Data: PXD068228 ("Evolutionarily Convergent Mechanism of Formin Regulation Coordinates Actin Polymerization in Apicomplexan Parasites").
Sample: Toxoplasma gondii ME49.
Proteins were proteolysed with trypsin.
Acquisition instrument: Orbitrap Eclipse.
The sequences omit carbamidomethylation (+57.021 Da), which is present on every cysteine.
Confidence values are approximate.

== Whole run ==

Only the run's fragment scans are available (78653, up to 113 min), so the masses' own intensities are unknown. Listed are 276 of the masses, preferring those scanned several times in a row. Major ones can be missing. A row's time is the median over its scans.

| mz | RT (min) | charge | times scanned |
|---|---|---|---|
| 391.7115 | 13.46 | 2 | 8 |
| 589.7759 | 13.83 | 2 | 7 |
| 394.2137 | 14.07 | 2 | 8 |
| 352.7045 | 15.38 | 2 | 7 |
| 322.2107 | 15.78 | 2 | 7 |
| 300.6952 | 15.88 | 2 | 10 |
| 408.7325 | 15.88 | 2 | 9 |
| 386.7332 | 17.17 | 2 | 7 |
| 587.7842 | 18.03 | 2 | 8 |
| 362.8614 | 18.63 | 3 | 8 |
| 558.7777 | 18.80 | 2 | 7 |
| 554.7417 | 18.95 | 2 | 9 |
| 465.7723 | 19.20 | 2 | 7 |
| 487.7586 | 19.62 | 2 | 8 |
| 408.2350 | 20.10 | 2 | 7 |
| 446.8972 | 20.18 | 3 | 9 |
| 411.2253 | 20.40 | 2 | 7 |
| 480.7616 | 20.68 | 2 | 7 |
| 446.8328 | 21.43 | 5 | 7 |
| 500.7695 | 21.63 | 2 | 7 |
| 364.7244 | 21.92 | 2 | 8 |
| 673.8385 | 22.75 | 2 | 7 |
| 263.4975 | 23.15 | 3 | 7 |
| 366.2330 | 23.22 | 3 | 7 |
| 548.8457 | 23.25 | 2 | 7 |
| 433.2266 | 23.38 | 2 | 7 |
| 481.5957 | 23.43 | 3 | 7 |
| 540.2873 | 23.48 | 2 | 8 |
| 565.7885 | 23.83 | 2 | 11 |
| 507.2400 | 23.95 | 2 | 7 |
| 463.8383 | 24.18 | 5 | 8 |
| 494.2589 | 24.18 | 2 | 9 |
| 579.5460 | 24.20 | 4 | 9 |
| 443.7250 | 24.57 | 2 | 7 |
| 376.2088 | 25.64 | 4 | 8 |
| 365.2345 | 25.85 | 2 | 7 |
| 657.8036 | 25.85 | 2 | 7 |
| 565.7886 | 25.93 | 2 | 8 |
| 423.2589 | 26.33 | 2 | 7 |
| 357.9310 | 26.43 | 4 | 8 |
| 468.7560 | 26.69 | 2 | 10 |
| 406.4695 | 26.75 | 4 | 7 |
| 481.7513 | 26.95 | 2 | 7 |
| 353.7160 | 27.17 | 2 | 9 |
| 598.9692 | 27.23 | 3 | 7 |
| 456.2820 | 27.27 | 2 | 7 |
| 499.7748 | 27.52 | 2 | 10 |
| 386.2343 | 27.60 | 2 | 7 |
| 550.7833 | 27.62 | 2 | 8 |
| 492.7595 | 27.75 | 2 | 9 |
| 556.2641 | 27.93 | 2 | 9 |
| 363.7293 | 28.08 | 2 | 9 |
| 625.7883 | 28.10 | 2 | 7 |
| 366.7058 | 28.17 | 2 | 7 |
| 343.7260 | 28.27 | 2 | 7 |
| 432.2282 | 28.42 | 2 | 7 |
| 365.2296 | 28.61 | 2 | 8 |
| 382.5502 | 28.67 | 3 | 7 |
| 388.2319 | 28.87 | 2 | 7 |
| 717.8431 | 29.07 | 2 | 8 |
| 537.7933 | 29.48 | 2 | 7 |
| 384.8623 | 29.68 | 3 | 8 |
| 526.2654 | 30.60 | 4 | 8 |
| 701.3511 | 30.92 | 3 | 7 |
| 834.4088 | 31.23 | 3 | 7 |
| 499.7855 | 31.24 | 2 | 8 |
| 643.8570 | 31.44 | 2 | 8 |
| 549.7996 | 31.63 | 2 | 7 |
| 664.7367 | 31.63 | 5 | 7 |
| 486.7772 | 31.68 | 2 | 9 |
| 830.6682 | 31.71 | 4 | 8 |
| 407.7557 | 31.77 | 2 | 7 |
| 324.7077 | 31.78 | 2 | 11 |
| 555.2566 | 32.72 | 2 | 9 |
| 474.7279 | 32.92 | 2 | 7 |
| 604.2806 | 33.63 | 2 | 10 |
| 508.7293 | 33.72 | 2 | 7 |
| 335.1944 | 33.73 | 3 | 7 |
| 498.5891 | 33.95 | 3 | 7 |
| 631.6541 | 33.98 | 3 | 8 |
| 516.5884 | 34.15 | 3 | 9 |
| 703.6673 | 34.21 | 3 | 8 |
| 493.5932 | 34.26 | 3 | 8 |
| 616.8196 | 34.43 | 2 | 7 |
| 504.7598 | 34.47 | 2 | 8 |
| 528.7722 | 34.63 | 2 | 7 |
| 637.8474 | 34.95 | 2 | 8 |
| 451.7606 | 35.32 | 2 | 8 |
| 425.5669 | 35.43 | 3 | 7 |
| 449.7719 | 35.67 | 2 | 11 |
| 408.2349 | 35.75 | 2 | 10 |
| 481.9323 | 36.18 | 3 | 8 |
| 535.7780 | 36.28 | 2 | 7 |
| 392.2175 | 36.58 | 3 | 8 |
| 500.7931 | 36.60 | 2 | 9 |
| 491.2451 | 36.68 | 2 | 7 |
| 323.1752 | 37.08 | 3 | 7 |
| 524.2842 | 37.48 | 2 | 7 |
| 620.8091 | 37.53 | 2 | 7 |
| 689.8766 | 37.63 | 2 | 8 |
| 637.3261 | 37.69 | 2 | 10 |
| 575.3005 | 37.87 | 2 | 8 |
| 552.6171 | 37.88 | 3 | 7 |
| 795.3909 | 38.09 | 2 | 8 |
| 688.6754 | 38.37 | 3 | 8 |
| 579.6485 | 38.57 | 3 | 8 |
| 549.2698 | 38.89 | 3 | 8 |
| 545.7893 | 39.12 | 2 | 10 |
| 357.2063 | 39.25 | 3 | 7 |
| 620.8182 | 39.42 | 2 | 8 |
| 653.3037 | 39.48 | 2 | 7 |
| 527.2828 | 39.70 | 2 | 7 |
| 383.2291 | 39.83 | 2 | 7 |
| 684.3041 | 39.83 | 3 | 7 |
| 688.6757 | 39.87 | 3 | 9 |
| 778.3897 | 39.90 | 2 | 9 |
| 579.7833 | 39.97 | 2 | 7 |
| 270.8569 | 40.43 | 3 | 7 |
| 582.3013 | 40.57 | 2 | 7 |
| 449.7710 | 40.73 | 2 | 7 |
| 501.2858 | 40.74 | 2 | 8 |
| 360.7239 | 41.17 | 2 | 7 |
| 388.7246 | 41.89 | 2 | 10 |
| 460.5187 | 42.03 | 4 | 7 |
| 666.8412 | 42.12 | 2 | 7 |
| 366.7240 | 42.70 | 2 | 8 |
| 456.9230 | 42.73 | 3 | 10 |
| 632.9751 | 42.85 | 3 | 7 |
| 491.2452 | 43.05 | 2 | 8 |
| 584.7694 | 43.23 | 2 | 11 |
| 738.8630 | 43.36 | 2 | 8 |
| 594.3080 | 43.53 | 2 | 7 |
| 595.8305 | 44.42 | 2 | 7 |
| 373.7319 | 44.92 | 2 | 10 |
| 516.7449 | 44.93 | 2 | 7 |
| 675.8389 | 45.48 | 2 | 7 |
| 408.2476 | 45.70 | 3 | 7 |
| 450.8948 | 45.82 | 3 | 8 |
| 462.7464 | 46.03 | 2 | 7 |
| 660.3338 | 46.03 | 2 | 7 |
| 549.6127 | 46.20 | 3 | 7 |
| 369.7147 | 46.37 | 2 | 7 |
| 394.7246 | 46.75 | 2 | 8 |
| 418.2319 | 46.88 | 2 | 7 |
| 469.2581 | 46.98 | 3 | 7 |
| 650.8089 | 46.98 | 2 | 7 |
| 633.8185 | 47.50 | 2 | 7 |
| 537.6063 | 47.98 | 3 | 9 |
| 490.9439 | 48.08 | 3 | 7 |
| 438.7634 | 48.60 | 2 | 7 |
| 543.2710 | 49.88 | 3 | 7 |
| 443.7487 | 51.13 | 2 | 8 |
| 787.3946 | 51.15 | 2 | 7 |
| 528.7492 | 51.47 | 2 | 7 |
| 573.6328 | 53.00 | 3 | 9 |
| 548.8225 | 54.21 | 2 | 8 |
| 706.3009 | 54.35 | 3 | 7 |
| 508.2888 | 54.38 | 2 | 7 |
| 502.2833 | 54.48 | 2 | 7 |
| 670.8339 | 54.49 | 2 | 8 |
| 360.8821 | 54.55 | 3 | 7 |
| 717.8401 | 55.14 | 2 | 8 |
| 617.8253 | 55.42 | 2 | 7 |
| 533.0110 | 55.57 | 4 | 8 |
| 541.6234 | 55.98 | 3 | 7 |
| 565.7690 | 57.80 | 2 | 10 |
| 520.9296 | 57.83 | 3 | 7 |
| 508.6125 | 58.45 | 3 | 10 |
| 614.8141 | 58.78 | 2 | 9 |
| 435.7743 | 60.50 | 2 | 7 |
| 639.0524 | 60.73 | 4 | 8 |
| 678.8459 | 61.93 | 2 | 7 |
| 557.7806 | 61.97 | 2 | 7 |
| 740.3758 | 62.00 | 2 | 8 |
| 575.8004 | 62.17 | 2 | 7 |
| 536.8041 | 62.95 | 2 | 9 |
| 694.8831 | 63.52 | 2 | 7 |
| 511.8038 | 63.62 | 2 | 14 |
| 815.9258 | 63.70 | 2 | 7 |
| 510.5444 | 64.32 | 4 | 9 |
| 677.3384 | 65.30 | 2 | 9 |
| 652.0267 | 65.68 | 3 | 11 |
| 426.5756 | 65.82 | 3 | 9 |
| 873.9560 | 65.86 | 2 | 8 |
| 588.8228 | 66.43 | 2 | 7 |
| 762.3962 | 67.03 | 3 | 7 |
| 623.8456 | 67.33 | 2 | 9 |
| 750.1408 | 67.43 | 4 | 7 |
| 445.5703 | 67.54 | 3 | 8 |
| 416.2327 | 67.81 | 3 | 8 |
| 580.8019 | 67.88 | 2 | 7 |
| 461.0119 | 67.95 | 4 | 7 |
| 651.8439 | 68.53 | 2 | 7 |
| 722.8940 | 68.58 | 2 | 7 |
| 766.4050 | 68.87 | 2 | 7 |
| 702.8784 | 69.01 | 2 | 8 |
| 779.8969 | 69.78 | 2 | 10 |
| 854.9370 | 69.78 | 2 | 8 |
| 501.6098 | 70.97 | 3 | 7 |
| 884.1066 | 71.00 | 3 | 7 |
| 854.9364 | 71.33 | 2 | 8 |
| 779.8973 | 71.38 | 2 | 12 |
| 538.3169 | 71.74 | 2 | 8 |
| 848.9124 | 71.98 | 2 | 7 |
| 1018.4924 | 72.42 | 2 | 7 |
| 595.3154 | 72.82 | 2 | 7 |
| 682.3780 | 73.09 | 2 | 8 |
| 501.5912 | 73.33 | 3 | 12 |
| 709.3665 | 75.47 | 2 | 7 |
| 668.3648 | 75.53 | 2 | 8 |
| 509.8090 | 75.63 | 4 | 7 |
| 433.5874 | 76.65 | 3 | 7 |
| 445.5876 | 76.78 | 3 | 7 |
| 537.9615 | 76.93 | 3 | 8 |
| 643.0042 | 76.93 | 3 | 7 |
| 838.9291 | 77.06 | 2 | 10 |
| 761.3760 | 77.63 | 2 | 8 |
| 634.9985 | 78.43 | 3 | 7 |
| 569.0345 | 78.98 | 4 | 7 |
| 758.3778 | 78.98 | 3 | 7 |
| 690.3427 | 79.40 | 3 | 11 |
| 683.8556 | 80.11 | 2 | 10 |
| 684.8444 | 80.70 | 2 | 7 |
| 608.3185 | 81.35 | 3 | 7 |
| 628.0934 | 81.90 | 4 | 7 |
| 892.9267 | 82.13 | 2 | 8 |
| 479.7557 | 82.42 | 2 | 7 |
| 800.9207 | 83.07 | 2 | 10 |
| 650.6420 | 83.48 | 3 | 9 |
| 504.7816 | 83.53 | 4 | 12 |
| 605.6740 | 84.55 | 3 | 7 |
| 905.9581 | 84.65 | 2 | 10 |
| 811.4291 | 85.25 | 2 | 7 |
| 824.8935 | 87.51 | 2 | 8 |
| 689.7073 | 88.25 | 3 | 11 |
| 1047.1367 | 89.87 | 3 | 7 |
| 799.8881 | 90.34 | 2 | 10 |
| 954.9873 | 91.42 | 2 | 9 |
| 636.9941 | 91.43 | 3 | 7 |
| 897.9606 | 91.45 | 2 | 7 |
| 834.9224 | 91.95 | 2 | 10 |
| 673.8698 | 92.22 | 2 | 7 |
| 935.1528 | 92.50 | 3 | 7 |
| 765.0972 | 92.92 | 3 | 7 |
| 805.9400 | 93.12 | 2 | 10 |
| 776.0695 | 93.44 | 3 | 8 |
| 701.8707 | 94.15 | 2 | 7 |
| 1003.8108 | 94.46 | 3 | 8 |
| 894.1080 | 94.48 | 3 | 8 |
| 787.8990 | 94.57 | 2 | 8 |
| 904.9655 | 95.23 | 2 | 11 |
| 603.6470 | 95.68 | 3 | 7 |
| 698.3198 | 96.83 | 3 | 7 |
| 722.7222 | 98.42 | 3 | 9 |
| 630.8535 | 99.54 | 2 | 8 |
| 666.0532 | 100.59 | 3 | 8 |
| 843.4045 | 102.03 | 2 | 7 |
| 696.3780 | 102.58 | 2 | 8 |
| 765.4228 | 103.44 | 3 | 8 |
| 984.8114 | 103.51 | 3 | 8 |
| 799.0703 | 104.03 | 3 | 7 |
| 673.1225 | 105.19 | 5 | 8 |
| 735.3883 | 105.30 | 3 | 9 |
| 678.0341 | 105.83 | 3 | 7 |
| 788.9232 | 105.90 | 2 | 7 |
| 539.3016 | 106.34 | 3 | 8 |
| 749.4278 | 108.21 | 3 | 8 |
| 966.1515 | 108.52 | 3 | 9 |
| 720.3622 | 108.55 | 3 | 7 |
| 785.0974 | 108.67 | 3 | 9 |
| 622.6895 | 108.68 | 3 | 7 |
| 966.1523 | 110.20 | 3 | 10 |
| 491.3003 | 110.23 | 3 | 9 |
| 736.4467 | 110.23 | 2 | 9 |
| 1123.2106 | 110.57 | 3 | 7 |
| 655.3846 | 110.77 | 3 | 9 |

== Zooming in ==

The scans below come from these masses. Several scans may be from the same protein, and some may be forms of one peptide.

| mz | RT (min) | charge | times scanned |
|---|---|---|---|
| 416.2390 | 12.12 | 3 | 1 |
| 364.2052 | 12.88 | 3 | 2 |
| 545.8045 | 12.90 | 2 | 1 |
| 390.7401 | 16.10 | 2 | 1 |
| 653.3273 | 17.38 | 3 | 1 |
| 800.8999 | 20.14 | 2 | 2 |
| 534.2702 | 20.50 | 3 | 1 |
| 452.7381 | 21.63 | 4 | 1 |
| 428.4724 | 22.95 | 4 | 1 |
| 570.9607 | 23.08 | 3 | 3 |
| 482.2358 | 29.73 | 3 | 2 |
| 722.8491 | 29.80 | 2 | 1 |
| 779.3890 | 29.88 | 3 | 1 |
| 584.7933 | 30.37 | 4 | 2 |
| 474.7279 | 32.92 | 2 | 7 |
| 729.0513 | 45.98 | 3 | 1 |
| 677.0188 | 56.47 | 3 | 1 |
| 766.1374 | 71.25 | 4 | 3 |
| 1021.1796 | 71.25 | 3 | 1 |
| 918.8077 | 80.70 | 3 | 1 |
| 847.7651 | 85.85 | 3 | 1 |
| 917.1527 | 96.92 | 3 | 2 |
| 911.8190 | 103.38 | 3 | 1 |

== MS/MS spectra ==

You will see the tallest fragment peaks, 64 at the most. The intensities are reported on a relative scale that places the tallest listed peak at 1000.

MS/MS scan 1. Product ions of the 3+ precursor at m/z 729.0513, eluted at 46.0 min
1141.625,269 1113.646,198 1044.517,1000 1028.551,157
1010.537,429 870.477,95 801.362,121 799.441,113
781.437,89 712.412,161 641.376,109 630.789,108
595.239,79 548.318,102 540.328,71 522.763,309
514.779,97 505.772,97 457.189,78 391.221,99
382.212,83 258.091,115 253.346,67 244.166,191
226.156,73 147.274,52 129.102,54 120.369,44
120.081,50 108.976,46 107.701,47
Marked peaks: y2 (244.17), y10 (1044.52), y10^2 (522.76), b5 (540.33), b6 (641.38), b7 (712.41), b8 (799.44), b9 (870.48), b11 (1028.55), b11^2 (514.78), b12 (1141.63), y1-H2O (129.10), y2-H2O (226.16), b8-H2O (781.44), b8-H2O^2 (391.22), b11-H2O (1010.54), b11-H2O^2 (505.77), a12 (1113.65), int. PC (258.09), int. PCQA (457.19)
Plausible peptides: {"RQLAATASAGTLPCQASSVAPK": "90%"}
Protein: Transmembrane protein (TGME49_311230, A0A125YPQ0)

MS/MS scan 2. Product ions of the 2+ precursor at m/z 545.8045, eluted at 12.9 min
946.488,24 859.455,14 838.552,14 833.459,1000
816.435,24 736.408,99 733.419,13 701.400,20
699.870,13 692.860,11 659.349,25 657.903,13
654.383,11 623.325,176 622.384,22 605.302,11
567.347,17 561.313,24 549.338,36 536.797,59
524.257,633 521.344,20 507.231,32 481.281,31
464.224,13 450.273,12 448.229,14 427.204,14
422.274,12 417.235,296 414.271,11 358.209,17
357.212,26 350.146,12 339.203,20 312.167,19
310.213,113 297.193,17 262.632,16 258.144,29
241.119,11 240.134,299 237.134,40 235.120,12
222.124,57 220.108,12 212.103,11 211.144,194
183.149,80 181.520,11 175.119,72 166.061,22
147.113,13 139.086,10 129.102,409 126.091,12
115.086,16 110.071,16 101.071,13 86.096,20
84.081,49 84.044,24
Marked peaks: y1 (175.12), y3 (427.20), y4 (524.26), y4^2 (262.63), y5 (623.33), y5^2 (312.17), y6 (736.41), y7 (833.46), y7^2 (417.24), y8^2 (481.28), b2 (258.14), b5 (567.35), y4-NH3 (507.23), y7-NH3 (816.44), b2-H2O (240.13), b2-NH3 (241.12), b4-H2O (450.27), b5-H2O (549.34), parent-H2O^2 (536.80), int. PL-CO (183.15), int. PL (211.14), int. PH (235.12), int. PLV (310.21), int. PHD (350.15), int. PLVPHD (659.35), immonium E-H2O (84.04), immonium K-NH3 (84.08), immonium L/I (86.10), immonium H (110.07)
Plausible peptides: {"EKPLVPHDR": "99%"}
Protein: Transmembrane protein (TGME49_311230, A0A125YPQ0)

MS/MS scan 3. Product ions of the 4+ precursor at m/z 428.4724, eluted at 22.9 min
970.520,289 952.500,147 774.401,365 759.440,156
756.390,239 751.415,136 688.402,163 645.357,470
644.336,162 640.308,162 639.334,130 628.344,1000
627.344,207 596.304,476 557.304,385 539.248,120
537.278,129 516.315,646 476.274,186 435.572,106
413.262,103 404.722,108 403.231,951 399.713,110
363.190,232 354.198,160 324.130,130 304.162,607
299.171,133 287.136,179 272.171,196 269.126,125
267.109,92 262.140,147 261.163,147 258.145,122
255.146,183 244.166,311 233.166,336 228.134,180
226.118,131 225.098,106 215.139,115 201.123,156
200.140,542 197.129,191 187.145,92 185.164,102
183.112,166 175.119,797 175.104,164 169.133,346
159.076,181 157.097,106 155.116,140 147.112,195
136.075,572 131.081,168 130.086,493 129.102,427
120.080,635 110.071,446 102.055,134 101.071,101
Marked peaks: y1 (175.12), y2 (304.16), y3 (403.23), y4 (516.32), y5 (645.36), y6 (774.40), y8 (970.52), y14^3 (537.28), y2-NH3 (287.14), y5-H2O (627.34), y6-H2O (756.39), int. GEH (324.13), immonium E (102.06), immonium H (110.07)
Plausible peptides: {"TTGEHSKPVEELVER": "99%"}
Protein: Transmembrane protein (TGME49_311230, A0A125YPQ0)
Probably co-isolated: LRGDTTYLTDK, 3+, precursor 428.23. Ions: y1 (147.11), y2 (262.14), y3 (363.19), y4 (476.27), y5 (639.33), b6 (644.34)

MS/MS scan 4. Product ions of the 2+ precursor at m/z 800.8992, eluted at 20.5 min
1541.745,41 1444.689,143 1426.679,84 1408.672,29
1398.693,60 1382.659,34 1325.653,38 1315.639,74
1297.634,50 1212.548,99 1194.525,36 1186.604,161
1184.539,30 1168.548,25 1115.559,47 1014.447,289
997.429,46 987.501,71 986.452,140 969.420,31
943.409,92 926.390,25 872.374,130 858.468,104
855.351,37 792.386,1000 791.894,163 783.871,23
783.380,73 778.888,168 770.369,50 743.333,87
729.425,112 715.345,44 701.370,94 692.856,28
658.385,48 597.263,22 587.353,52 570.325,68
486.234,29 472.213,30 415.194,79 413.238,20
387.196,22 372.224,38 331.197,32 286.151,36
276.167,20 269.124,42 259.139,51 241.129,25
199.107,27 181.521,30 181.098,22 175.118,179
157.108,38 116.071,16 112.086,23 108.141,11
Marked peaks: y1 (175.12), y2 (276.17), y5 (587.35), y6 (658.39), y7 (729.43), y8 (858.47), y9 (987.50), y10 (1115.56), y11 (1186.60), y12 (1315.64), y13 (1444.69), b2 (286.15), b3 (415.19), b4 (486.23), b6 (743.33), b7 (872.37), b8 (943.41), b8^2 (472.21), b9 (1014.45), b11 (1212.55), b13 (1426.68), y1-H2O (157.11), y2-NH3 (259.14), y3-NH3 (372.22), y5-NH3 (570.33), y12-H2O (1297.63), b2-NH3 (269.12), b5-NH3 (597.26), b7-NH3 (855.35), b8-NH3 (926.39), b9-NH3 (997.43), b11-H2O (1194.53), b13-H2O (1408.67), a3 (387.20), a9 (986.45), a13 (1398.69), parent-H2O^2 (791.89), parent-NH3^2 (792.39), int. PT-H2O (181.10), int. PT (199.11), int. PTLT (413.24), immonium R-NH3 (112.09)
Plausible peptides: {"REEAQEEAAPTLTR": "99%"}
Protein: Transmembrane protein (TGME49_311230, A0A125YPQ0)

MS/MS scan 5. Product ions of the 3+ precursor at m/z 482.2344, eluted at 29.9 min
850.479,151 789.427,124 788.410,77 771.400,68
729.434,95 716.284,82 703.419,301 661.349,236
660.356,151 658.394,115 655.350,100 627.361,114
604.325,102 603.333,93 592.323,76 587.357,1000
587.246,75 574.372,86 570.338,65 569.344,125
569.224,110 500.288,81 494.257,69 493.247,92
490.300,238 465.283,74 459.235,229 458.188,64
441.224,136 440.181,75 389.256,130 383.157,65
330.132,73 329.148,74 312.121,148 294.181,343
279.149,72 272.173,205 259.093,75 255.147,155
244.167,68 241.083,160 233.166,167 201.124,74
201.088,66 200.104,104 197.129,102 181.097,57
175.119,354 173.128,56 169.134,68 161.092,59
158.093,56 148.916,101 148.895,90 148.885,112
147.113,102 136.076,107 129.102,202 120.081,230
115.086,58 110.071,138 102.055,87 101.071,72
Relative to scan 4, the neutral mass is about 156.10 Da lighter. Recurring here: scan 4's y1, y5, y6 and y7. Moved by the same mass: scan 4's b3 to 259.09 (b2 here), b4 to 330.13 (b3 here), b7 to 716.28 (b6 here).
Marked peaks: y1 (175.12), y3 (389.26), y4 (490.30), y5 (587.36), y5^2 (294.18), y6 (658.39), y7 (729.43), y9^2 (494.26), b2 (259.09), b3 (330.13), b4 (458.19), b5 (587.25), b6 (716.28), y1-NH3 (158.09), y5-H2O (569.34), y5-NH3 (570.34), b2-H2O (241.08), b3-H2O (312.12), b4-H2O (440.18), b5-H2O (569.22), a1 (102.06), int. AQ (200.10), int. EA (201.09), int. EAQ (329.15), immonium Q (101.07)
Plausible peptides: {"EEAQEEAAPTLTR": "99%"}
Protein: Transmembrane protein (TGME49_311230, A0A125YPQ0)
Probably co-isolated: RGSASPVQGPFSPR, 3+, precursor 481.59. Ions: y2 (272.17), b5 (459.24), y5 (603.33), y6 (660.36), y7 (788.41)

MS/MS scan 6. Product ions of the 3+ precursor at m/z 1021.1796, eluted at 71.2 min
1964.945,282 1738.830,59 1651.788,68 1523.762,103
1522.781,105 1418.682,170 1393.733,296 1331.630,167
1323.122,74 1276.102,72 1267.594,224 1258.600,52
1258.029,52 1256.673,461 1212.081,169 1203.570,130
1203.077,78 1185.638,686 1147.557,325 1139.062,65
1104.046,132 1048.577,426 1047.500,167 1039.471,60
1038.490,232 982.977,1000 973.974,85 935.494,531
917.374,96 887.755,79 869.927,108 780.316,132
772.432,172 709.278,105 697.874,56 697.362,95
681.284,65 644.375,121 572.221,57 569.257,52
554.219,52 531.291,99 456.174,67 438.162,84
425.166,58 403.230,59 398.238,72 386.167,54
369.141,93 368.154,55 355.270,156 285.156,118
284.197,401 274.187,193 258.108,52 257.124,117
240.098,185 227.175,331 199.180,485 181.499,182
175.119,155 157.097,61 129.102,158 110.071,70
Marked peaks: y1 (175.12), y2 (274.19), y3 (403.23), y4 (531.29), y5 (644.38), y6 (772.43), y7 (935.49), y8 (1048.58), y9 (1185.64), y10 (1256.67), y11 (1393.73), y12 (1522.78), y14^2 (869.93), y16 (1964.95), y16^2 (982.98), y17^2 (1047.50), y18^2 (1104.05), y19^2 (1147.56), y20^2 (1212.08), y21^2 (1276.10), b2 (227.18), b3 (284.20), y16-H2O^2 (973.97), y17-H2O^2 (1038.49), y20-H2O^2 (1203.08), y20-NH3^2 (1203.57), y21-NH3^2 (1267.59), y22-NH3^2 (1331.63), a2 (199.18), int. GV-CO (129.10), int. GV (157.10), int. QE-H2O (240.10), int. QQ (257.12), int. QE (258.11), int. GVQ (285.16), int. QQE-H2O (368.15), int. QQE (386.17), int. IGVQ (398.24), int. PESEE (572.22), int. PESEEH (709.28), immonium H (110.07)
Plausible peptides: {"LIGVQQESLEPESEEHAHLYQLQEVR": "99%"}
Protein: Transmembrane protein (TGME49_311230, A0A125YPQ0)

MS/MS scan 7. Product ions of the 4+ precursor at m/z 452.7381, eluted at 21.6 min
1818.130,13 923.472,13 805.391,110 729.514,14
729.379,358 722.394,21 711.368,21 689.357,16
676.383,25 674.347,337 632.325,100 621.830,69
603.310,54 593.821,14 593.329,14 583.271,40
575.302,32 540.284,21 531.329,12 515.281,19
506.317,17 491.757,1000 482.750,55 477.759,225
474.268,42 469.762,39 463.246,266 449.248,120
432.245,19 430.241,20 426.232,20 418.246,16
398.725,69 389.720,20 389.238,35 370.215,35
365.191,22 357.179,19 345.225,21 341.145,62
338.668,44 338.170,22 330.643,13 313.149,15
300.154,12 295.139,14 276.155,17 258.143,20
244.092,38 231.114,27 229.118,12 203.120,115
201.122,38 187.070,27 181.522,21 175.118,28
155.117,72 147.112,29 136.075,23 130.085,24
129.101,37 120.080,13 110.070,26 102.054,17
Marked peaks: y1 (147.11), y2 (276.16), y3 (389.24), y5 (575.30), y6 (632.33), y7 (729.38), y7^2 (365.19), b4^3 (175.12), b6^2 (370.22), b7^2 (398.73), b8^2 (463.25), b9^2 (491.76), b10^2 (540.28), y1-H2O (129.10), y1-NH3 (130.09), y2-H2O (258.14), y7-H2O (711.37), b4-NH3 (506.32), b6-NH3 (722.39), b7-H2O^2 (389.72), b9-H2O^2 (482.75), parent^3 (603.31), int. EG (187.07), int. LS (201.12), int. GEG (244.09), int. GEL (300.15), int. GEGP (341.15), int. GGEL (357.18), int. PGGELE (583.27), immonium E (102.05)
Plausible peptides: {"RRPLSEGEGPPGGELEK": "99%"}
Protein: Transmembrane protein (TGME49_311230, A0A125YPQ0)

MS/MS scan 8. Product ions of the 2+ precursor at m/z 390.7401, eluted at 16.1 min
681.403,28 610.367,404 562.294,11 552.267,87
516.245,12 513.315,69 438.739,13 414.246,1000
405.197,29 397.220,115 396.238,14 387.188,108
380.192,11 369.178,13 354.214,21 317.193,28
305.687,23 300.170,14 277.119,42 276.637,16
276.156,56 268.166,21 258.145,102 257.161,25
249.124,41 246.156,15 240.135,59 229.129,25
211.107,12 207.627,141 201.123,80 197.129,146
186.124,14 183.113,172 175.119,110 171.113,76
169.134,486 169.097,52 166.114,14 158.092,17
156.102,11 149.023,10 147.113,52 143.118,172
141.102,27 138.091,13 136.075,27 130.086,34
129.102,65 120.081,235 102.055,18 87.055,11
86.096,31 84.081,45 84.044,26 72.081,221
Marked peaks: y1 (175.12), y2 (246.16), y3 (317.19), y4 (414.25), y4^2 (207.63), y5 (513.32), y5^2 (257.16), y6 (610.37), y6^2 (305.69), y7 (681.40), b2 (171.11), b3 (268.17), y1-NH3 (158.09), y2-NH3 (229.13), y3-NH3 (300.17), y4-H2O (396.24), y4-NH3 (397.22), a2 (143.12), int. AP-CO (141.10), int. AP (169.10), int. PV-CO (169.13), int. PV (197.13), int. PAA (240.14), immonium V (72.08)
Plausible peptides: {"VAPVPAAR": "99%"}
Protein: Transmembrane protein (TGME49_311230, A0A125YPQ0)

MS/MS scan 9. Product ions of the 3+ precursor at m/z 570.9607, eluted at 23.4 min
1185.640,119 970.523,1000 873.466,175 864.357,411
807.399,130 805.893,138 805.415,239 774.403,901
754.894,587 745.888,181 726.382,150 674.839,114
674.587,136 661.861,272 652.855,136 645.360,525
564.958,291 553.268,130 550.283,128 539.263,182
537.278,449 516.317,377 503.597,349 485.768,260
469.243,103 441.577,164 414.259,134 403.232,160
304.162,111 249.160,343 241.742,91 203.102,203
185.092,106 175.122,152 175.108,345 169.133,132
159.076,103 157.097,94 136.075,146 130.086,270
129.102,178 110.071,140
Same neutral mass as scan 3, at another charge. Recurring here: scan 3's y1, y2, y3, y4, y5, y6, y8 and y14^3.
Marked peaks: y1 (175.12), y2 (304.16), y3 (403.23), y4 (516.32), y5 (645.36), y6 (774.40), y7 (873.47), y8 (970.52), y8^2 (485.77), y10 (1185.64), y11^2 (661.86), y12^2 (726.38), y13^2 (754.89), y13^3 (503.60), y14^2 (805.42), y14^3 (537.28), b2 (203.10), b9^2 (469.24), y11-H2O^2 (652.86), y13-H2O^2 (745.89), b2-H2O (185.09), a2 (175.11), parent-H2O^3 (564.96), int. TG (159.08), immonium H (110.07)
Plausible peptides: {"TTGEHSKPVEELVER": "99%"}
Protein: Transmembrane protein (TGME49_311230, A0A125YPQ0)

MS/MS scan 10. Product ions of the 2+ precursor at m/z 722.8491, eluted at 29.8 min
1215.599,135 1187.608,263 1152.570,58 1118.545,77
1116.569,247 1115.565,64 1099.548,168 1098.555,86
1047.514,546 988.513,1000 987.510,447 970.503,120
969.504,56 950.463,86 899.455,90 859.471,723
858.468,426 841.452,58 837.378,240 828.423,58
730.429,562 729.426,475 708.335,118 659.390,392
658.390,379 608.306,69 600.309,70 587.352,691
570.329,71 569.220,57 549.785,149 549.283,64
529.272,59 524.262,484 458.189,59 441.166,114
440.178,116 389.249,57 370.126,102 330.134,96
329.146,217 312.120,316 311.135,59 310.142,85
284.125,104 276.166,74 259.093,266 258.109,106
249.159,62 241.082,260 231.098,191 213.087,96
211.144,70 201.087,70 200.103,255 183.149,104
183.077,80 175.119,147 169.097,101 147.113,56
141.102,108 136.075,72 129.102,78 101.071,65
Same neutral mass as scan 5, at another charge and at about the same time. Recurring here: scan 5's b2, b3, b4, y1, y3, y5, y6 and y7.
Marked peaks: y1 (175.12), y2 (276.17), y3 (389.25), y5 (587.35), y6 (658.39), y7 (729.43), y8 (858.47), y9 (987.51), y10 (1115.57), b2 (259.09), b3 (330.13), b4 (458.19), y5-NH3 (570.33), y9-H2O (969.50), y10-NH3 (1098.56), y10-H2O^2 (549.28), b2-H2O (241.08), b3-H2O (312.12), b4-H2O (440.18), b4-NH3 (441.17), b5-H2O (569.22), a2 (231.10), int. EAQ-H2O (311.14), int. EAQ (329.15), immonium Q (101.07)
Plausible peptides: {"EEAQEEAAPTLTR": "99%"}
Protein: Transmembrane protein (TGME49_311230, A0A125YPQ0)

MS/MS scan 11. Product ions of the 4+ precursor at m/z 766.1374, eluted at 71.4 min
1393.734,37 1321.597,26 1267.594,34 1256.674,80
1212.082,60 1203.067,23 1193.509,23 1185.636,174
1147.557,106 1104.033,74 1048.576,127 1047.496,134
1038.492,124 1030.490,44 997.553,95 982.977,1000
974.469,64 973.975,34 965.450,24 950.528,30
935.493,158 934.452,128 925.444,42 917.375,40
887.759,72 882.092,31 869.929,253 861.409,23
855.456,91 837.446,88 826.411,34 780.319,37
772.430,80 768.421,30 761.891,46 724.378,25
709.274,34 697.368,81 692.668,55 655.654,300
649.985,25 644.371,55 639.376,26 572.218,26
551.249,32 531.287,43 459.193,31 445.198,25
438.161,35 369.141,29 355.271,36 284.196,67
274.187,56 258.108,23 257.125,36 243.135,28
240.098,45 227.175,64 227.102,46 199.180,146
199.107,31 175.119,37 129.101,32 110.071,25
The same neutral mass as scan 6, in a different charge state and at about the same time. Shared peaks include that scan's y10, y11, y14^2, y16^2, y17^2, y18^2, y19^2 and y20^2.
Marked peaks: y1 (175.12), y2 (274.19), y4 (531.29), y5 (644.37), y6 (772.43), y7 (935.49), y8 (1048.58), y9 (1185.64), y10 (1256.67), y11 (1393.73), y11^2 (697.37), y12^2 (761.89), y13^2 (826.41), y14^2 (869.93), y15^2 (934.45), y16^2 (982.98), y16^3 (655.65), y17^2 (1047.50), y18^2 (1104.03), y19^2 (1147.56), y20^2 (1212.08), b2 (227.18), b3 (284.20), b6 (639.38), b7 (768.42), b8 (855.46), y14-NH3^2 (861.41), y15-H2O^2 (925.44), y16-H2O^2 (973.98), y16-NH3^2 (974.47), y17-H2O^2 (1038.49), y20-H2O^2 (1203.07), y21-NH3^2 (1267.59), b8-H2O (837.45), b9-H2O (950.53), a2 (199.18), int. EP-CO (199.11), int. EP (227.10), int. QE-H2O (240.10), int. LE (243.14), int. QQ (257.13), int. QE (258.11), int. PESEE (572.22), int. PESEEH (709.27), immonium H (110.07)
Plausible peptides: {"LIGVQQESLEPESEEHAHLYQLQEVR": "99%"}
Protein: Transmembrane protein (TGME49_311230, A0A125YPQ0)

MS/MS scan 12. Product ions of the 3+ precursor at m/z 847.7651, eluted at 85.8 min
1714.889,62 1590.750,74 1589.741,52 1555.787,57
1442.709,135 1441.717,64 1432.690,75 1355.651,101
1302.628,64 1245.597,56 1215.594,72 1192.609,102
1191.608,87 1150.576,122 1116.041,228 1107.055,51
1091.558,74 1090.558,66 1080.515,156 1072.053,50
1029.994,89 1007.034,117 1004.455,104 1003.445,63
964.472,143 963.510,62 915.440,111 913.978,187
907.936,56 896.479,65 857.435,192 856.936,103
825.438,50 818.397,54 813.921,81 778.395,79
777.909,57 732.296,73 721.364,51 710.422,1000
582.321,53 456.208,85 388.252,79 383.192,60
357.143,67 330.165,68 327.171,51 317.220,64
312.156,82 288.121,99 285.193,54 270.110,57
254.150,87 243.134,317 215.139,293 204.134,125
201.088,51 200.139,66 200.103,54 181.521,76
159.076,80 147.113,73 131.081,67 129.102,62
Marked peaks: y1 (147.11), y2 (204.13), y3 (317.22), y4 (388.25), y7 (710.42), y8 (825.44), y9 (896.48), y11 (1090.56), y12 (1191.61), y14 (1441.72), y14^2 (721.36), y15^2 (777.91), y17^2 (856.94), b2 (243.13), b3 (330.17), y1-H2O (129.10), b3-H2O (312.16), b4-H2O (383.19), a2 (215.14), int. SA-CO (131.08), int. SA (159.08), int. QA (200.10), int. AE (201.09), int. ESA-H2O (270.11), int. ESA (288.12), y17^2 M+1 (857.44), y11 M+1 (1091.56), y12 M+1 (1192.61)
Plausible peptides: {"LESAESVISALSYTGHADPPQALGK": "99%"}
Protein: Transmembrane protein (TGME49_311230, A0A125YPQ0)

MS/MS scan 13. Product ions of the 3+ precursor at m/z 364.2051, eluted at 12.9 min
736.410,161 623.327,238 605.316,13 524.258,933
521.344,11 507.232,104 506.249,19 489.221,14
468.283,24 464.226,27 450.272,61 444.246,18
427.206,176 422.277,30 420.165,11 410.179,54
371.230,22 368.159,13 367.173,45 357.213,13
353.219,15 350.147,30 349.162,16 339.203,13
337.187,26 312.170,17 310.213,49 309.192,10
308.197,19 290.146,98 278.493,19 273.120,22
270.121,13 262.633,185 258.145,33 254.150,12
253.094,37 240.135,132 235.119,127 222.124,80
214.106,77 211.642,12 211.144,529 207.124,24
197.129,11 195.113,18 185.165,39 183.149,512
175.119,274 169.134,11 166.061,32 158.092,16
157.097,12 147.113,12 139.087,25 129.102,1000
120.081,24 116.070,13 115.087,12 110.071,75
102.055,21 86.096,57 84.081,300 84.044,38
The same neutral mass as scan 2, in a different charge state and at about the same time. Recurring here: that scan's b2, y1, y3, y4, y4^2, y5, y5^2 and y6.
Marked peaks: y1 (175.12), y2 (290.15), y3 (427.21), y3^2 (214.11), y4 (524.26), y4^2 (262.63), y5 (623.33), y5^2 (312.17), y6 (736.41), y7^3 (278.49), b2 (258.15), b4 (468.28), y1-NH3 (158.09), y2-NH3 (273.12), y3-NH3 (410.18), y4-H2O (506.25), y4-NH3 (507.23), y5-H2O (605.32), b2-H2O (240.14), b3-H2O (337.19), b4-H2O (450.27), a1 (102.06), int. VP-CO (169.13), int. PL-CO (183.15), int. VP (197.13), int. PH-CO (207.12), int. PL (211.14), int. PH (235.12), int. HD (253.09), int. PLV (310.21), int. PHD (350.15), immonium E-H2O (84.04), immonium K-NH3 (84.08), immonium L/I (86.10), immonium H (110.07)
Plausible peptides: {"EKPLVPHDR": "99%"}
Protein: Transmembrane protein (TGME49_311230, A0A125YPQ0)

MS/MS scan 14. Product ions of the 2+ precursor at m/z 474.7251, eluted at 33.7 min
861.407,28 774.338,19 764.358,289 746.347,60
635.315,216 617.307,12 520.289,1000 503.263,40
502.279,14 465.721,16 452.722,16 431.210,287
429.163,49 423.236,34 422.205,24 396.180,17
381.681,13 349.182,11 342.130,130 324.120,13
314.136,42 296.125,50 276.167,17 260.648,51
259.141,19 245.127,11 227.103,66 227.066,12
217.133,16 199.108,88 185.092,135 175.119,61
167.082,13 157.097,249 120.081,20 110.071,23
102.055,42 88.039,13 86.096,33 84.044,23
Marked peaks: y1 (175.12), y2 (276.17), y3 (423.24), y4 (520.29), y4^2 (260.65), y5 (635.32), y6 (764.36), y7 (861.41), y7^2 (431.21), b2 (185.09), b3 (314.14), b4 (429.16), b7 (774.34), y2-NH3 (259.14), y4-H2O (502.28), y4-NH3 (503.26), y5-H2O (617.31), y6-H2O (746.35), y7-H2O^2 (422.21), b2-H2O (167.08), b3-H2O (296.13), a2 (157.10), parent-H2O^2 (465.72), int. PE-CO (199.11), int. PF-CO (217.13), int. PE (227.10), int. PF (245.13), int. PED-H2O (324.12), int. PED (342.13), immonium E-H2O (84.04), immonium D (88.04), immonium E (102.06), immonium F (120.08)
Plausible peptides: {"SPEDPFTR": "99%"}
Protein: Transmembrane protein (TGME49_311230, A0A125YPQ0)

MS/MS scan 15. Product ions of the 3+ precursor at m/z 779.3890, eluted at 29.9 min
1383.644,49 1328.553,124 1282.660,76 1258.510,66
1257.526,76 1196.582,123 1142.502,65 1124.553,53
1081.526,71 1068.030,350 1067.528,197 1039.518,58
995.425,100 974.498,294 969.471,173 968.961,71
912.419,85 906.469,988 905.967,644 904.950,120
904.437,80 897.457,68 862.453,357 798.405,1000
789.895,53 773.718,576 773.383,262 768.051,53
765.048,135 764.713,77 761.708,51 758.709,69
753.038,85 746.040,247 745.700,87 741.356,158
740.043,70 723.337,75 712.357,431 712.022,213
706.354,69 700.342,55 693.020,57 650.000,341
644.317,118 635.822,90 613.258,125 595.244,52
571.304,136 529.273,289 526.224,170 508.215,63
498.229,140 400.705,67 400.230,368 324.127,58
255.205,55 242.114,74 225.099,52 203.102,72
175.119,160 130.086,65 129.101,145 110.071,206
Relative to scan 9, this peptide measures about 625.28 Da heavier. Shared peaks include that scan's b2 and y1. Moved by the same mass, divided by the ion's charge: that scan's y8^2 to 798.41 (y13^2 here), y11^2 to 974.50 (y16^2 here), y13^2 to 1067.53 (y18^2 here), y13^3 to 712.02 (y18^3 here), y14^3 to 745.70 (y19^3 here).
Marked peaks: y1 (175.12), y3 (400.23), y4 (529.27), y6^2 (400.71), y9^2 (571.30), y10^2 (635.82), y11^2 (700.34), y13^2 (798.41), y14^2 (862.45), y15^2 (905.97), y16^2 (974.50), y18^2 (1067.53), y18^3 (712.02), y19^3 (745.70), b2 (203.10), b5 (526.22), b6 (613.26), b7 (741.36), b16^2 (904.44), b17^2 (968.96), b19^2 (1081.53), y7-NH3 (912.42), y9-NH3 (1124.55), y13-NH3^2 (789.90), y15-NH3^2 (897.46), b3-H2O (242.11), b5-H2O (508.22), b6-H2O (595.24), b7-H2O (723.34), a5 (498.23), parent-H2O^3 (773.38), parent-NH3^3 (773.72), int. HS (225.10), int. GEH (324.13), immonium H (110.07), y18^3 M+1 (712.36), y15^2 M+1 (906.47), y18^2 M+1 (1068.03)
Plausible peptides: {"TTGEHSKPVEELVERDEPQR": "99%"}
Protein: Transmembrane protein (TGME49_311230, A0A125YPQ0)

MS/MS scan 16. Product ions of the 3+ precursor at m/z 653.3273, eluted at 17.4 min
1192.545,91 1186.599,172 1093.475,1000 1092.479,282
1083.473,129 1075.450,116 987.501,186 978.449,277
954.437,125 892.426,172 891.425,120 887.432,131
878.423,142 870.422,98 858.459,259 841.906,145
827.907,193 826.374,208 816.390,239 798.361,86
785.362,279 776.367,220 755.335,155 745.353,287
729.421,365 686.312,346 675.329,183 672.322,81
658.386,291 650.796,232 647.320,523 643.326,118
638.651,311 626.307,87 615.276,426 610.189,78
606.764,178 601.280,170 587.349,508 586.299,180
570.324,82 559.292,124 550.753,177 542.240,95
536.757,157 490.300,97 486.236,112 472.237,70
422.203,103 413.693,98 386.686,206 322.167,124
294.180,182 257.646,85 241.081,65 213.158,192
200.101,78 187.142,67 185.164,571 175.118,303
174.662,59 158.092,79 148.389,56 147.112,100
Against scan 4, this peptide measures about 357.18 Da heavier. The peaks in common include scan 4's y1, y5, y6, y7, y8, y9 and y11. Moved by the same mass, divided by the ion's charge: scan 4's b2 to 643.33 (b5 here), b8^2 to 650.80 (b11^2 here).
Marked peaks: y1 (175.12), y4 (490.30), y5 (587.35), y5^2 (294.18), y6 (658.39), y7 (729.42), y8 (858.46), y9 (987.50), y11 (1186.60), y15^3 (586.30), b4^2 (257.65), b5 (643.33), b5^2 (322.17), b6^2 (386.69), b7^2 (422.20), b8^2 (486.24), b9^2 (550.75), b10^2 (615.28), b11^2 (650.80), b12^2 (686.31), b14^2 (785.36), b15^2 (841.91), b16^2 (892.43), y1-NH3 (158.09), y5-NH3 (570.32), y15-NH3^2 (870.42), b5-NH3 (626.31), b6-NH3 (755.34), b7-NH3 (826.37), b7-NH3^2 (413.69), b8-NH3 (954.44), b9-NH3 (1083.47), b9-NH3^2 (542.24), b10-NH3^2 (606.76), b14-H2O^2 (776.37), parent-H2O^3 (647.32), int. AQ (200.10)
Plausible peptides: {"SNRREEAQEEAAPTLTR": "99%"}
Protein: Transmembrane protein (TGME49_311230, A0A125YPQ0)

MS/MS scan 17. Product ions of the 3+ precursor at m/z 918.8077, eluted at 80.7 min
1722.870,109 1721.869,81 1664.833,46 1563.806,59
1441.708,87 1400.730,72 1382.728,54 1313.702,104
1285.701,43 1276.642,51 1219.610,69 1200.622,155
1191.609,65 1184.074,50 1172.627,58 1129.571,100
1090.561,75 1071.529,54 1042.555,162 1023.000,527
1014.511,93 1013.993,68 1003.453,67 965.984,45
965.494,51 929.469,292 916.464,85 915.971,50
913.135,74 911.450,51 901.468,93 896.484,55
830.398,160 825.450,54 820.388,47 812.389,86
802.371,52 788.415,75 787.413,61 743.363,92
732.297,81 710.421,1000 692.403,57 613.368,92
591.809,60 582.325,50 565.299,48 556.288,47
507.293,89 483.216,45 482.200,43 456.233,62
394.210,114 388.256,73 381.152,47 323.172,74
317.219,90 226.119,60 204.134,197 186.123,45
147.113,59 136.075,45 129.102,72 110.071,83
Against scan 12, the neutral mass is about 213.13 Da heavier. The peaks in common include scan 12's y3, y4, y7, y8, y9, y11, y12 and y14.
Marked peaks: y1 (147.11), y2 (204.13), y3 (317.22), y4 (388.26), y6 (613.37), y7 (710.42), y8 (825.45), y9 (896.48), y11 (1090.56), y12 (1191.61), y14 (1441.71), b7 (743.36), b8 (830.40), b9 (929.47), b10 (1042.56), b11 (1129.57), b11^2 (565.30), b12 (1200.62), b13 (1313.70), b14 (1400.73), b15 (1563.81), b16 (1664.83), b17 (1721.87), b19^2 (965.49), b20^2 (1023.00), b21^2 (1071.53), b23^2 (1184.07), b24^2 (1219.61), y1-H2O (129.10), y2-H2O (186.12), b8-H2O (812.39), b9-H2O (911.45), b9-H2O^2 (456.23), b11-H2O^2 (556.29), b12-H2O^2 (591.81), b14-H2O (1382.73), b20-H2O^2 (1013.99), a9 (901.47), a12 (1172.63), parent-NH3^3 (913.14), int. PQ (226.12), int. PPQ (323.17), int. GHAD (381.15), int. PPQA (394.21), int. PPQAL (507.29), immonium H (110.07), immonium Y (136.08), b17 M+1 (1722.87)
Plausible peptides: {"GRLESAESVISALSYTGHADPPQALGK": "99%"}
Protein: Transmembrane protein (TGME49_311230, A0A125YPQ0)

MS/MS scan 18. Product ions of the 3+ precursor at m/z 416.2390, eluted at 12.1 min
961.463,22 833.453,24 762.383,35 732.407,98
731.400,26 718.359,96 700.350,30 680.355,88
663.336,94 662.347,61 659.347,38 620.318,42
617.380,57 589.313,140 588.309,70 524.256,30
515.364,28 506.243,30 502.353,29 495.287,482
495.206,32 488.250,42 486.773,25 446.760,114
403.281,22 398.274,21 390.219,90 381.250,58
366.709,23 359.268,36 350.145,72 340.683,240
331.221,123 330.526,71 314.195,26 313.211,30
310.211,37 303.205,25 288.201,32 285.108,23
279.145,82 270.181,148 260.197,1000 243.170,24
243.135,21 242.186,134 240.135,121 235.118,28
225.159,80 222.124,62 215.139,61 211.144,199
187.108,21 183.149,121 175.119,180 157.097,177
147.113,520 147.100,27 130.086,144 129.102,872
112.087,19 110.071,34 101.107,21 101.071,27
Against scan 2, this peptide measures about 156.10 Da heavier. Shared peaks include scan 2's y1. Shifted by that mass, divided by the ion's charge: that scan's y4 to 680.36 (y5 here), y4^2 to 340.68 (y5^2 here), y5^2 to 390.22 (y6^2 here), y7^2 to 495.29 (y8^2 here).
Marked peaks: y1 (175.12), y2 (331.22), y5 (680.36), y5^2 (340.68), y6^2 (390.22), y7^2 (446.76), y8^2 (495.29), y8^3 (330.53), y2-H2O (313.21), y2-NH3 (314.20), y5-H2O (662.35), y5-NH3 (663.34), y8-NH3^2 (486.77), b2-H2O (240.14), int. PLV (310.21), int. PHD (350.15), immonium K (101.11), immonium H (110.07), immonium R-NH3 (112.09)
Plausible peptides: {"EKPLVPHDRR": "99%"}
Protein: Transmembrane protein (TGME49_311230, A0A125YPQ0)

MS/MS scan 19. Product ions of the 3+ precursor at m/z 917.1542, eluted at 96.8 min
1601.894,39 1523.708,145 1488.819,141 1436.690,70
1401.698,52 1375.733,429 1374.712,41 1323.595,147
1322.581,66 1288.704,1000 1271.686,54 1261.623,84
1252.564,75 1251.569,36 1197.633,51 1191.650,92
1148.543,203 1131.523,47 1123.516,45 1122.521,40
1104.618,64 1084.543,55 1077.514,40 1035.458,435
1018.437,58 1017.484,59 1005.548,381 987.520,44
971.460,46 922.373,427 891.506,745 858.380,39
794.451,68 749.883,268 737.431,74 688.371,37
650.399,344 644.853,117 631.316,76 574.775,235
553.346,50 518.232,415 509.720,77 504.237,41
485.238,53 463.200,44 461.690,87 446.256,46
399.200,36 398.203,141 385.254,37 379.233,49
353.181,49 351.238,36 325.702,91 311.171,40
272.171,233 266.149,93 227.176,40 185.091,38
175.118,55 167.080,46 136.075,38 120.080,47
Marked peaks: y1 (175.12), y2 (272.17), y3 (385.25), y5 (553.35), y6 (650.40), y6^2 (325.70), y7 (737.43), y8 (794.45), y9 (891.51), y9^2 (446.26), y10 (1005.55), y11 (1104.62), y12 (1191.65), y13 (1288.70), y13^2 (644.85), y14 (1375.73), y14^2 (688.37), y15 (1488.82), y16 (1601.89), b4 (463.20), b10 (922.37), b11 (1035.46), b12 (1148.54), b13 (1261.62), b14 (1374.71), y13-NH3 (1271.69), b4-CH4SO (399.20), b10-CH4SO (858.38), b11-CH4SO (971.46), b11-NH3 (1018.44), b12-CH4SO (1084.54), b12-NH3 (1131.52), b13-CH4SO (1197.63), int. SP-H2O (167.08), int. SP (185.09), int. LL (227.18), int. PPA (266.15), int. VNP (311.17), int. SPPA (353.18), int. PPAI (379.23), int. PSVN (398.20), immonium F (120.08)
Plausible peptides: {"M(+15.99)PFASSGGGNLLLLSPSVNPGSPPAIPR": "99%"}
Protein: Transmembrane protein (TGME49_311230, A0A125YPQ0)

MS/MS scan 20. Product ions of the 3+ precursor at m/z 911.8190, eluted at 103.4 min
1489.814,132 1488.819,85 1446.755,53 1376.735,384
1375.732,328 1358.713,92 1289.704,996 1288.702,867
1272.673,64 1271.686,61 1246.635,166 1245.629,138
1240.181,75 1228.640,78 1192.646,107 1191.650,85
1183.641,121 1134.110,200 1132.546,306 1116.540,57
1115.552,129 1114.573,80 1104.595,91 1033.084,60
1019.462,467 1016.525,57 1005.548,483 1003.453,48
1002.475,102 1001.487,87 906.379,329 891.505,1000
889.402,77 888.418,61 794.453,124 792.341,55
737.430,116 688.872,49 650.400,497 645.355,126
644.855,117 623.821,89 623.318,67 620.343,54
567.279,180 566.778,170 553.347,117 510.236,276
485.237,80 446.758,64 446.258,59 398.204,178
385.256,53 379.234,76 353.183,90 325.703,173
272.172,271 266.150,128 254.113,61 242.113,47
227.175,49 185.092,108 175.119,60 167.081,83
Compared with scan 19, this peptide measures about 16.01 Da lighter. Recurring here: scan 19's y9, y9^2, y10, y12, y13, y13^2, y14 and y15. Moved by the same mass: scan 19's b10 to 906.38, b11 to 1019.46, b12 to 1132.55, b13 to 1245.63, b14 to 1358.71.
Marked peaks: y1 (175.12), y2 (272.17), y3 (385.26), y5 (553.35), y6 (650.40), y6^2 (325.70), y7 (737.43), y8 (794.45), y9 (891.51), y9^2 (446.26), y10 (1005.55), y12 (1191.65), y13 (1288.70), y13^2 (644.86), y14 (1375.73), y15 (1488.82), b9 (792.34), b10 (906.38), b11 (1019.46), b12 (1132.55), b13 (1245.63), b14 (1358.71), y13-NH3 (1271.69), int. SP-H2O (167.08), int. SP (185.09), int. LL (227.18), int. PGS (242.11), int. PPA (266.15), int. SPPA (353.18), int. PPAI (379.23), int. PSVN (398.20), y9^2 M+1 (446.76), y13^2 M+1 (645.36), y12 M+1 (1192.65), b13 M+1 (1246.64), y13 M+1 (1289.70), y14 M+1 (1376.74), y15 M+1 (1489.81)
Plausible peptides: {"MPFASSGGGNLLLLSPSVNPGSPPAIPR": "99%"}
Protein: Transmembrane protein (TGME49_311230, A0A125YPQ0)

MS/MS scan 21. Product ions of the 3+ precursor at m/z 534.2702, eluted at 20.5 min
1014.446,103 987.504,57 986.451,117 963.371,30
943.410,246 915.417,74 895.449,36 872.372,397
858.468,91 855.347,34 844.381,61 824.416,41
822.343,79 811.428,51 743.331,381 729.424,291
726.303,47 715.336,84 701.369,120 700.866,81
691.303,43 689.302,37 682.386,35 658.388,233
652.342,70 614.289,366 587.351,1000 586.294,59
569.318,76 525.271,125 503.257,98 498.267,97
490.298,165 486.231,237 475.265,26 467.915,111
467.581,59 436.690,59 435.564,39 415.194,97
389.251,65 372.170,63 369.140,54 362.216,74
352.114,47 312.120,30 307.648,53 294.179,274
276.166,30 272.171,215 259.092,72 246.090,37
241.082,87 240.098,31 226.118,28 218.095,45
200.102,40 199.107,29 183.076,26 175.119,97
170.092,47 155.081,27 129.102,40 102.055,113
The same neutral mass as scan 4, at another charge and at about the same time. Recurring here: that scan's b9, y1, y2, y5, y6, y7, y8 and y9.
Marked peaks: y1 (175.12), y2 (276.17), y3 (389.25), y4 (490.30), y5 (587.35), y5^2 (294.18), y6 (658.39), y7 (729.42), y8 (858.47), y9 (987.50), b3 (415.19), b4 (486.23), b5 (614.29), b5^2 (307.65), b6 (743.33), b6^2 (372.17), b7 (872.37), b7^2 (436.69), b8 (943.41), b9 (1014.45), b6-NH3 (726.30), b7-NH3 (855.35), a5 (586.29), a6 (715.34), a7 (844.38), a8 (915.42), a9 (986.45), int. PT (199.11), int. AQ (200.10), int. EE-H2O (241.08), int. EE (259.09), immonium E (102.06)
Plausible peptides: {"REEAQEEAAPTLTR": "99%"}
Protein: Transmembrane protein (TGME49_311230, A0A125YPQ0)

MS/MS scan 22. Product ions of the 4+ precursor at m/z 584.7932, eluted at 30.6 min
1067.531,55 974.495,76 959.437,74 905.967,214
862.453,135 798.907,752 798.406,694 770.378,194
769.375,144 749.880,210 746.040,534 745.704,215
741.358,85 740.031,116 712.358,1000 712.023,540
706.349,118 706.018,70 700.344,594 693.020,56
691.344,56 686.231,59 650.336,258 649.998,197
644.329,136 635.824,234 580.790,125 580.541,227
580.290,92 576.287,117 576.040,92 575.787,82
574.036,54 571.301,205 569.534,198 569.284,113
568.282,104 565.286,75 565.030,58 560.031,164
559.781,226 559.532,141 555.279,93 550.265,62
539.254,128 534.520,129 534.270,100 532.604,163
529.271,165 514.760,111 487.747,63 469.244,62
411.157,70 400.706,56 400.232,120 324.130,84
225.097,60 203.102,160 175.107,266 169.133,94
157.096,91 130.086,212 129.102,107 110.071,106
Same neutral mass as scan 15, at another charge. Recurring here: scan 15's y11^2, y13^2, y14^2, y15^2, y16^2, y18^2, y18^3 and y19^3.
Marked peaks: y3 (400.23), y4 (529.27), y6^2 (400.71), y8^2 (514.76), y9^2 (571.30), y10^2 (635.82), y11^2 (700.34), y12^2 (749.88), y13^2 (798.41), y13^3 (532.60), y14^2 (862.45), y15^2 (905.97), y16^2 (974.50), y16^3 (650.00), y17^3 (693.02), y18^2 (1067.53), y18^3 (712.02), y18^4 (534.27), y19^3 (745.70), y19^4 (559.53), b2 (203.10), b7 (741.36), b9^2 (469.24), y11-H2O^2 (691.34), a2 (175.11), parent-H2O^4 (580.29), parent-NH3^4 (580.54), int. HS (225.10), int. GEH (324.13), immonium H (110.07), y18^4 M+1 (534.52), y19^4 M+1 (559.78), y19^4 M+2 (560.03), parent-NH3^4 M+1 (580.79), y16^3 M+1 (650.34), y18^3 M+1 (712.36), y19^3 M+1 (746.04), y13^2 M+1 (798.91)
Plausible peptides: {"TTGEHSKPVEELVERDEPQR": "99%"}
Protein: Transmembrane protein (TGME49_311230, A0A125YPQ0)

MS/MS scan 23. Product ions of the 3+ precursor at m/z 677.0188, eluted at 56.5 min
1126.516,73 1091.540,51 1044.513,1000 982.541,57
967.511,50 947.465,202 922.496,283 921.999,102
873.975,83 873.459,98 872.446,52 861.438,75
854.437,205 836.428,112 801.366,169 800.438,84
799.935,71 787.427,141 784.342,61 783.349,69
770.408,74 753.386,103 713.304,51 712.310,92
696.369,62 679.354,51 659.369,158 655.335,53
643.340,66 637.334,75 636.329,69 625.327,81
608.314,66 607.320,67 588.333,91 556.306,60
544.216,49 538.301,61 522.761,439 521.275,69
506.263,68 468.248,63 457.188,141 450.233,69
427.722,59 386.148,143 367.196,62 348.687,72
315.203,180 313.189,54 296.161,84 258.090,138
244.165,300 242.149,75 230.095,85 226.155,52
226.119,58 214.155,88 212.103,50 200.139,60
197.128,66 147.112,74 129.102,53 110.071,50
Compared with scan 1, this peptide measures about 156.10 Da lighter. Shared peaks include scan 1's y2, y10 and y10^2. Moved by the same mass: that scan's b7 to 556.31 (b6 here), b8 to 643.34 (b7 here), b11 to 872.45 (b10 here).
Marked peaks: y1 (147.11), y2 (244.17), y3 (315.20), y6 (588.33), y7 (659.37), y8 (787.43), y9 (947.47), y10 (1044.51), y10^2 (522.76), b2 (242.15), b3 (313.19), b6 (556.31), b7 (643.34), b10 (872.45), y1-H2O (129.10), y2-H2O (226.16), y8-NH3 (770.41), b3-NH3 (296.16), b4-NH3 (367.20), b5-NH3 (468.25), b6-H2O (538.30), b7-H2O (625.33), b8-H2O (696.37), b9-H2O (753.39), b10-H2O (854.44), b11-H2O (967.51), a2 (214.16), int. PC-CO (230.10), int. PC (258.09), int. PCQ (386.15), int. PCQA (457.19), int. PCQAS (544.22)
Plausible peptides: {"QLAATASAGTLPCQASSVAPK": "99%"}
Protein: Transmembrane protein (TGME49_311230, A0A125YPQ0)

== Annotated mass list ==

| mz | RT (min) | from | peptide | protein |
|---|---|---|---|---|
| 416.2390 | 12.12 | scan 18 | EKPLVPHDRR | Transmembrane protein (A0A125YPQ0) |
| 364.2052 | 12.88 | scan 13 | EKPLVPHDR | Transmembrane protein (A0A125YPQ0) |
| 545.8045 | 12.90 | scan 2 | EKPLVPHDR | Transmembrane protein (A0A125YPQ0) |
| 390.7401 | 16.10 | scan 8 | VAPVPAAR | Transmembrane protein (A0A125YPQ0) |
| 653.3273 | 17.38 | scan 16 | SNRREEAQEEAAPTLTR | Transmembrane protein (A0A125YPQ0) |
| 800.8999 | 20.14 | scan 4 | REEAQEEAAPTLTR | Transmembrane protein (A0A125YPQ0) |
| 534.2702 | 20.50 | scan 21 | REEAQEEAAPTLTR | Transmembrane protein (A0A125YPQ0) |
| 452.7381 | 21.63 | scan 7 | RRPLSEGEGPPGGELEK | Transmembrane protein (A0A125YPQ0) |
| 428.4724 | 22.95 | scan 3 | TTGEHSKPVEELVER | Transmembrane protein (A0A125YPQ0) |
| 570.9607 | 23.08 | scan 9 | TTGEHSKPVEELVER | Transmembrane protein (A0A125YPQ0) |
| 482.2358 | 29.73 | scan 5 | EEAQEEAAPTLTR | Transmembrane protein (A0A125YPQ0) |
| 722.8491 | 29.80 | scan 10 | EEAQEEAAPTLTR | Transmembrane protein (A0A125YPQ0) |
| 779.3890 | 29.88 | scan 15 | TTGEHSKPVEELVERDEPQR | Transmembrane protein (A0A125YPQ0) |
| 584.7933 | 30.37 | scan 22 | TTGEHSKPVEELVERDEPQR | Transmembrane protein (A0A125YPQ0) |
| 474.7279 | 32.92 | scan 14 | SPEDPFTR | Transmembrane protein (A0A125YPQ0) |
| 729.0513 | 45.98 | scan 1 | RQLAATASAGTLPCQASSVAPK | Transmembrane protein (A0A125YPQ0) |
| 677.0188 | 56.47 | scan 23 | QLAATASAGTLPCQASSVAPK | Transmembrane protein (A0A125YPQ0) |
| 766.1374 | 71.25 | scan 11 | LIGVQQESLEPESEEHAHLYQLQEVR | Transmembrane protein (A0A125YPQ0) |
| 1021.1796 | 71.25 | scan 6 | LIGVQQESLEPESEEHAHLYQLQEVR | Transmembrane protein (A0A125YPQ0) |
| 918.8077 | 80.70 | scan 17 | GRLESAESVISALSYTGHADPPQALGK | Transmembrane protein (A0A125YPQ0) |
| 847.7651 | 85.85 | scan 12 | LESAESVISALSYTGHADPPQALGK | Transmembrane protein (A0A125YPQ0) |
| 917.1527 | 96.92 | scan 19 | M(+15.99)PFASSGGGNLLLLSPSVNPGSPPAIPR | Transmembrane protein (A0A125YPQ0) |
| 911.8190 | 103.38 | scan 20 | MPFASSGGGNLLLLSPSVNPGSPPAIPR | Transmembrane protein (A0A125YPQ0) |

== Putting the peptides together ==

- Scans 1, 2, 3, 4, 5, 6, 7, 8, 9, 10, 11, 12, 13, 14, 15, 16, 17, 18, 19, 20, 21, 22 and 23: 16 peptides of Transmembrane protein (TGME49_311230, A0A125YPQ0). These scans cover residues 4049-4119, 4148-4183, 4197-4235, 4250-4269 and 4276-4292 of its 4690 residues.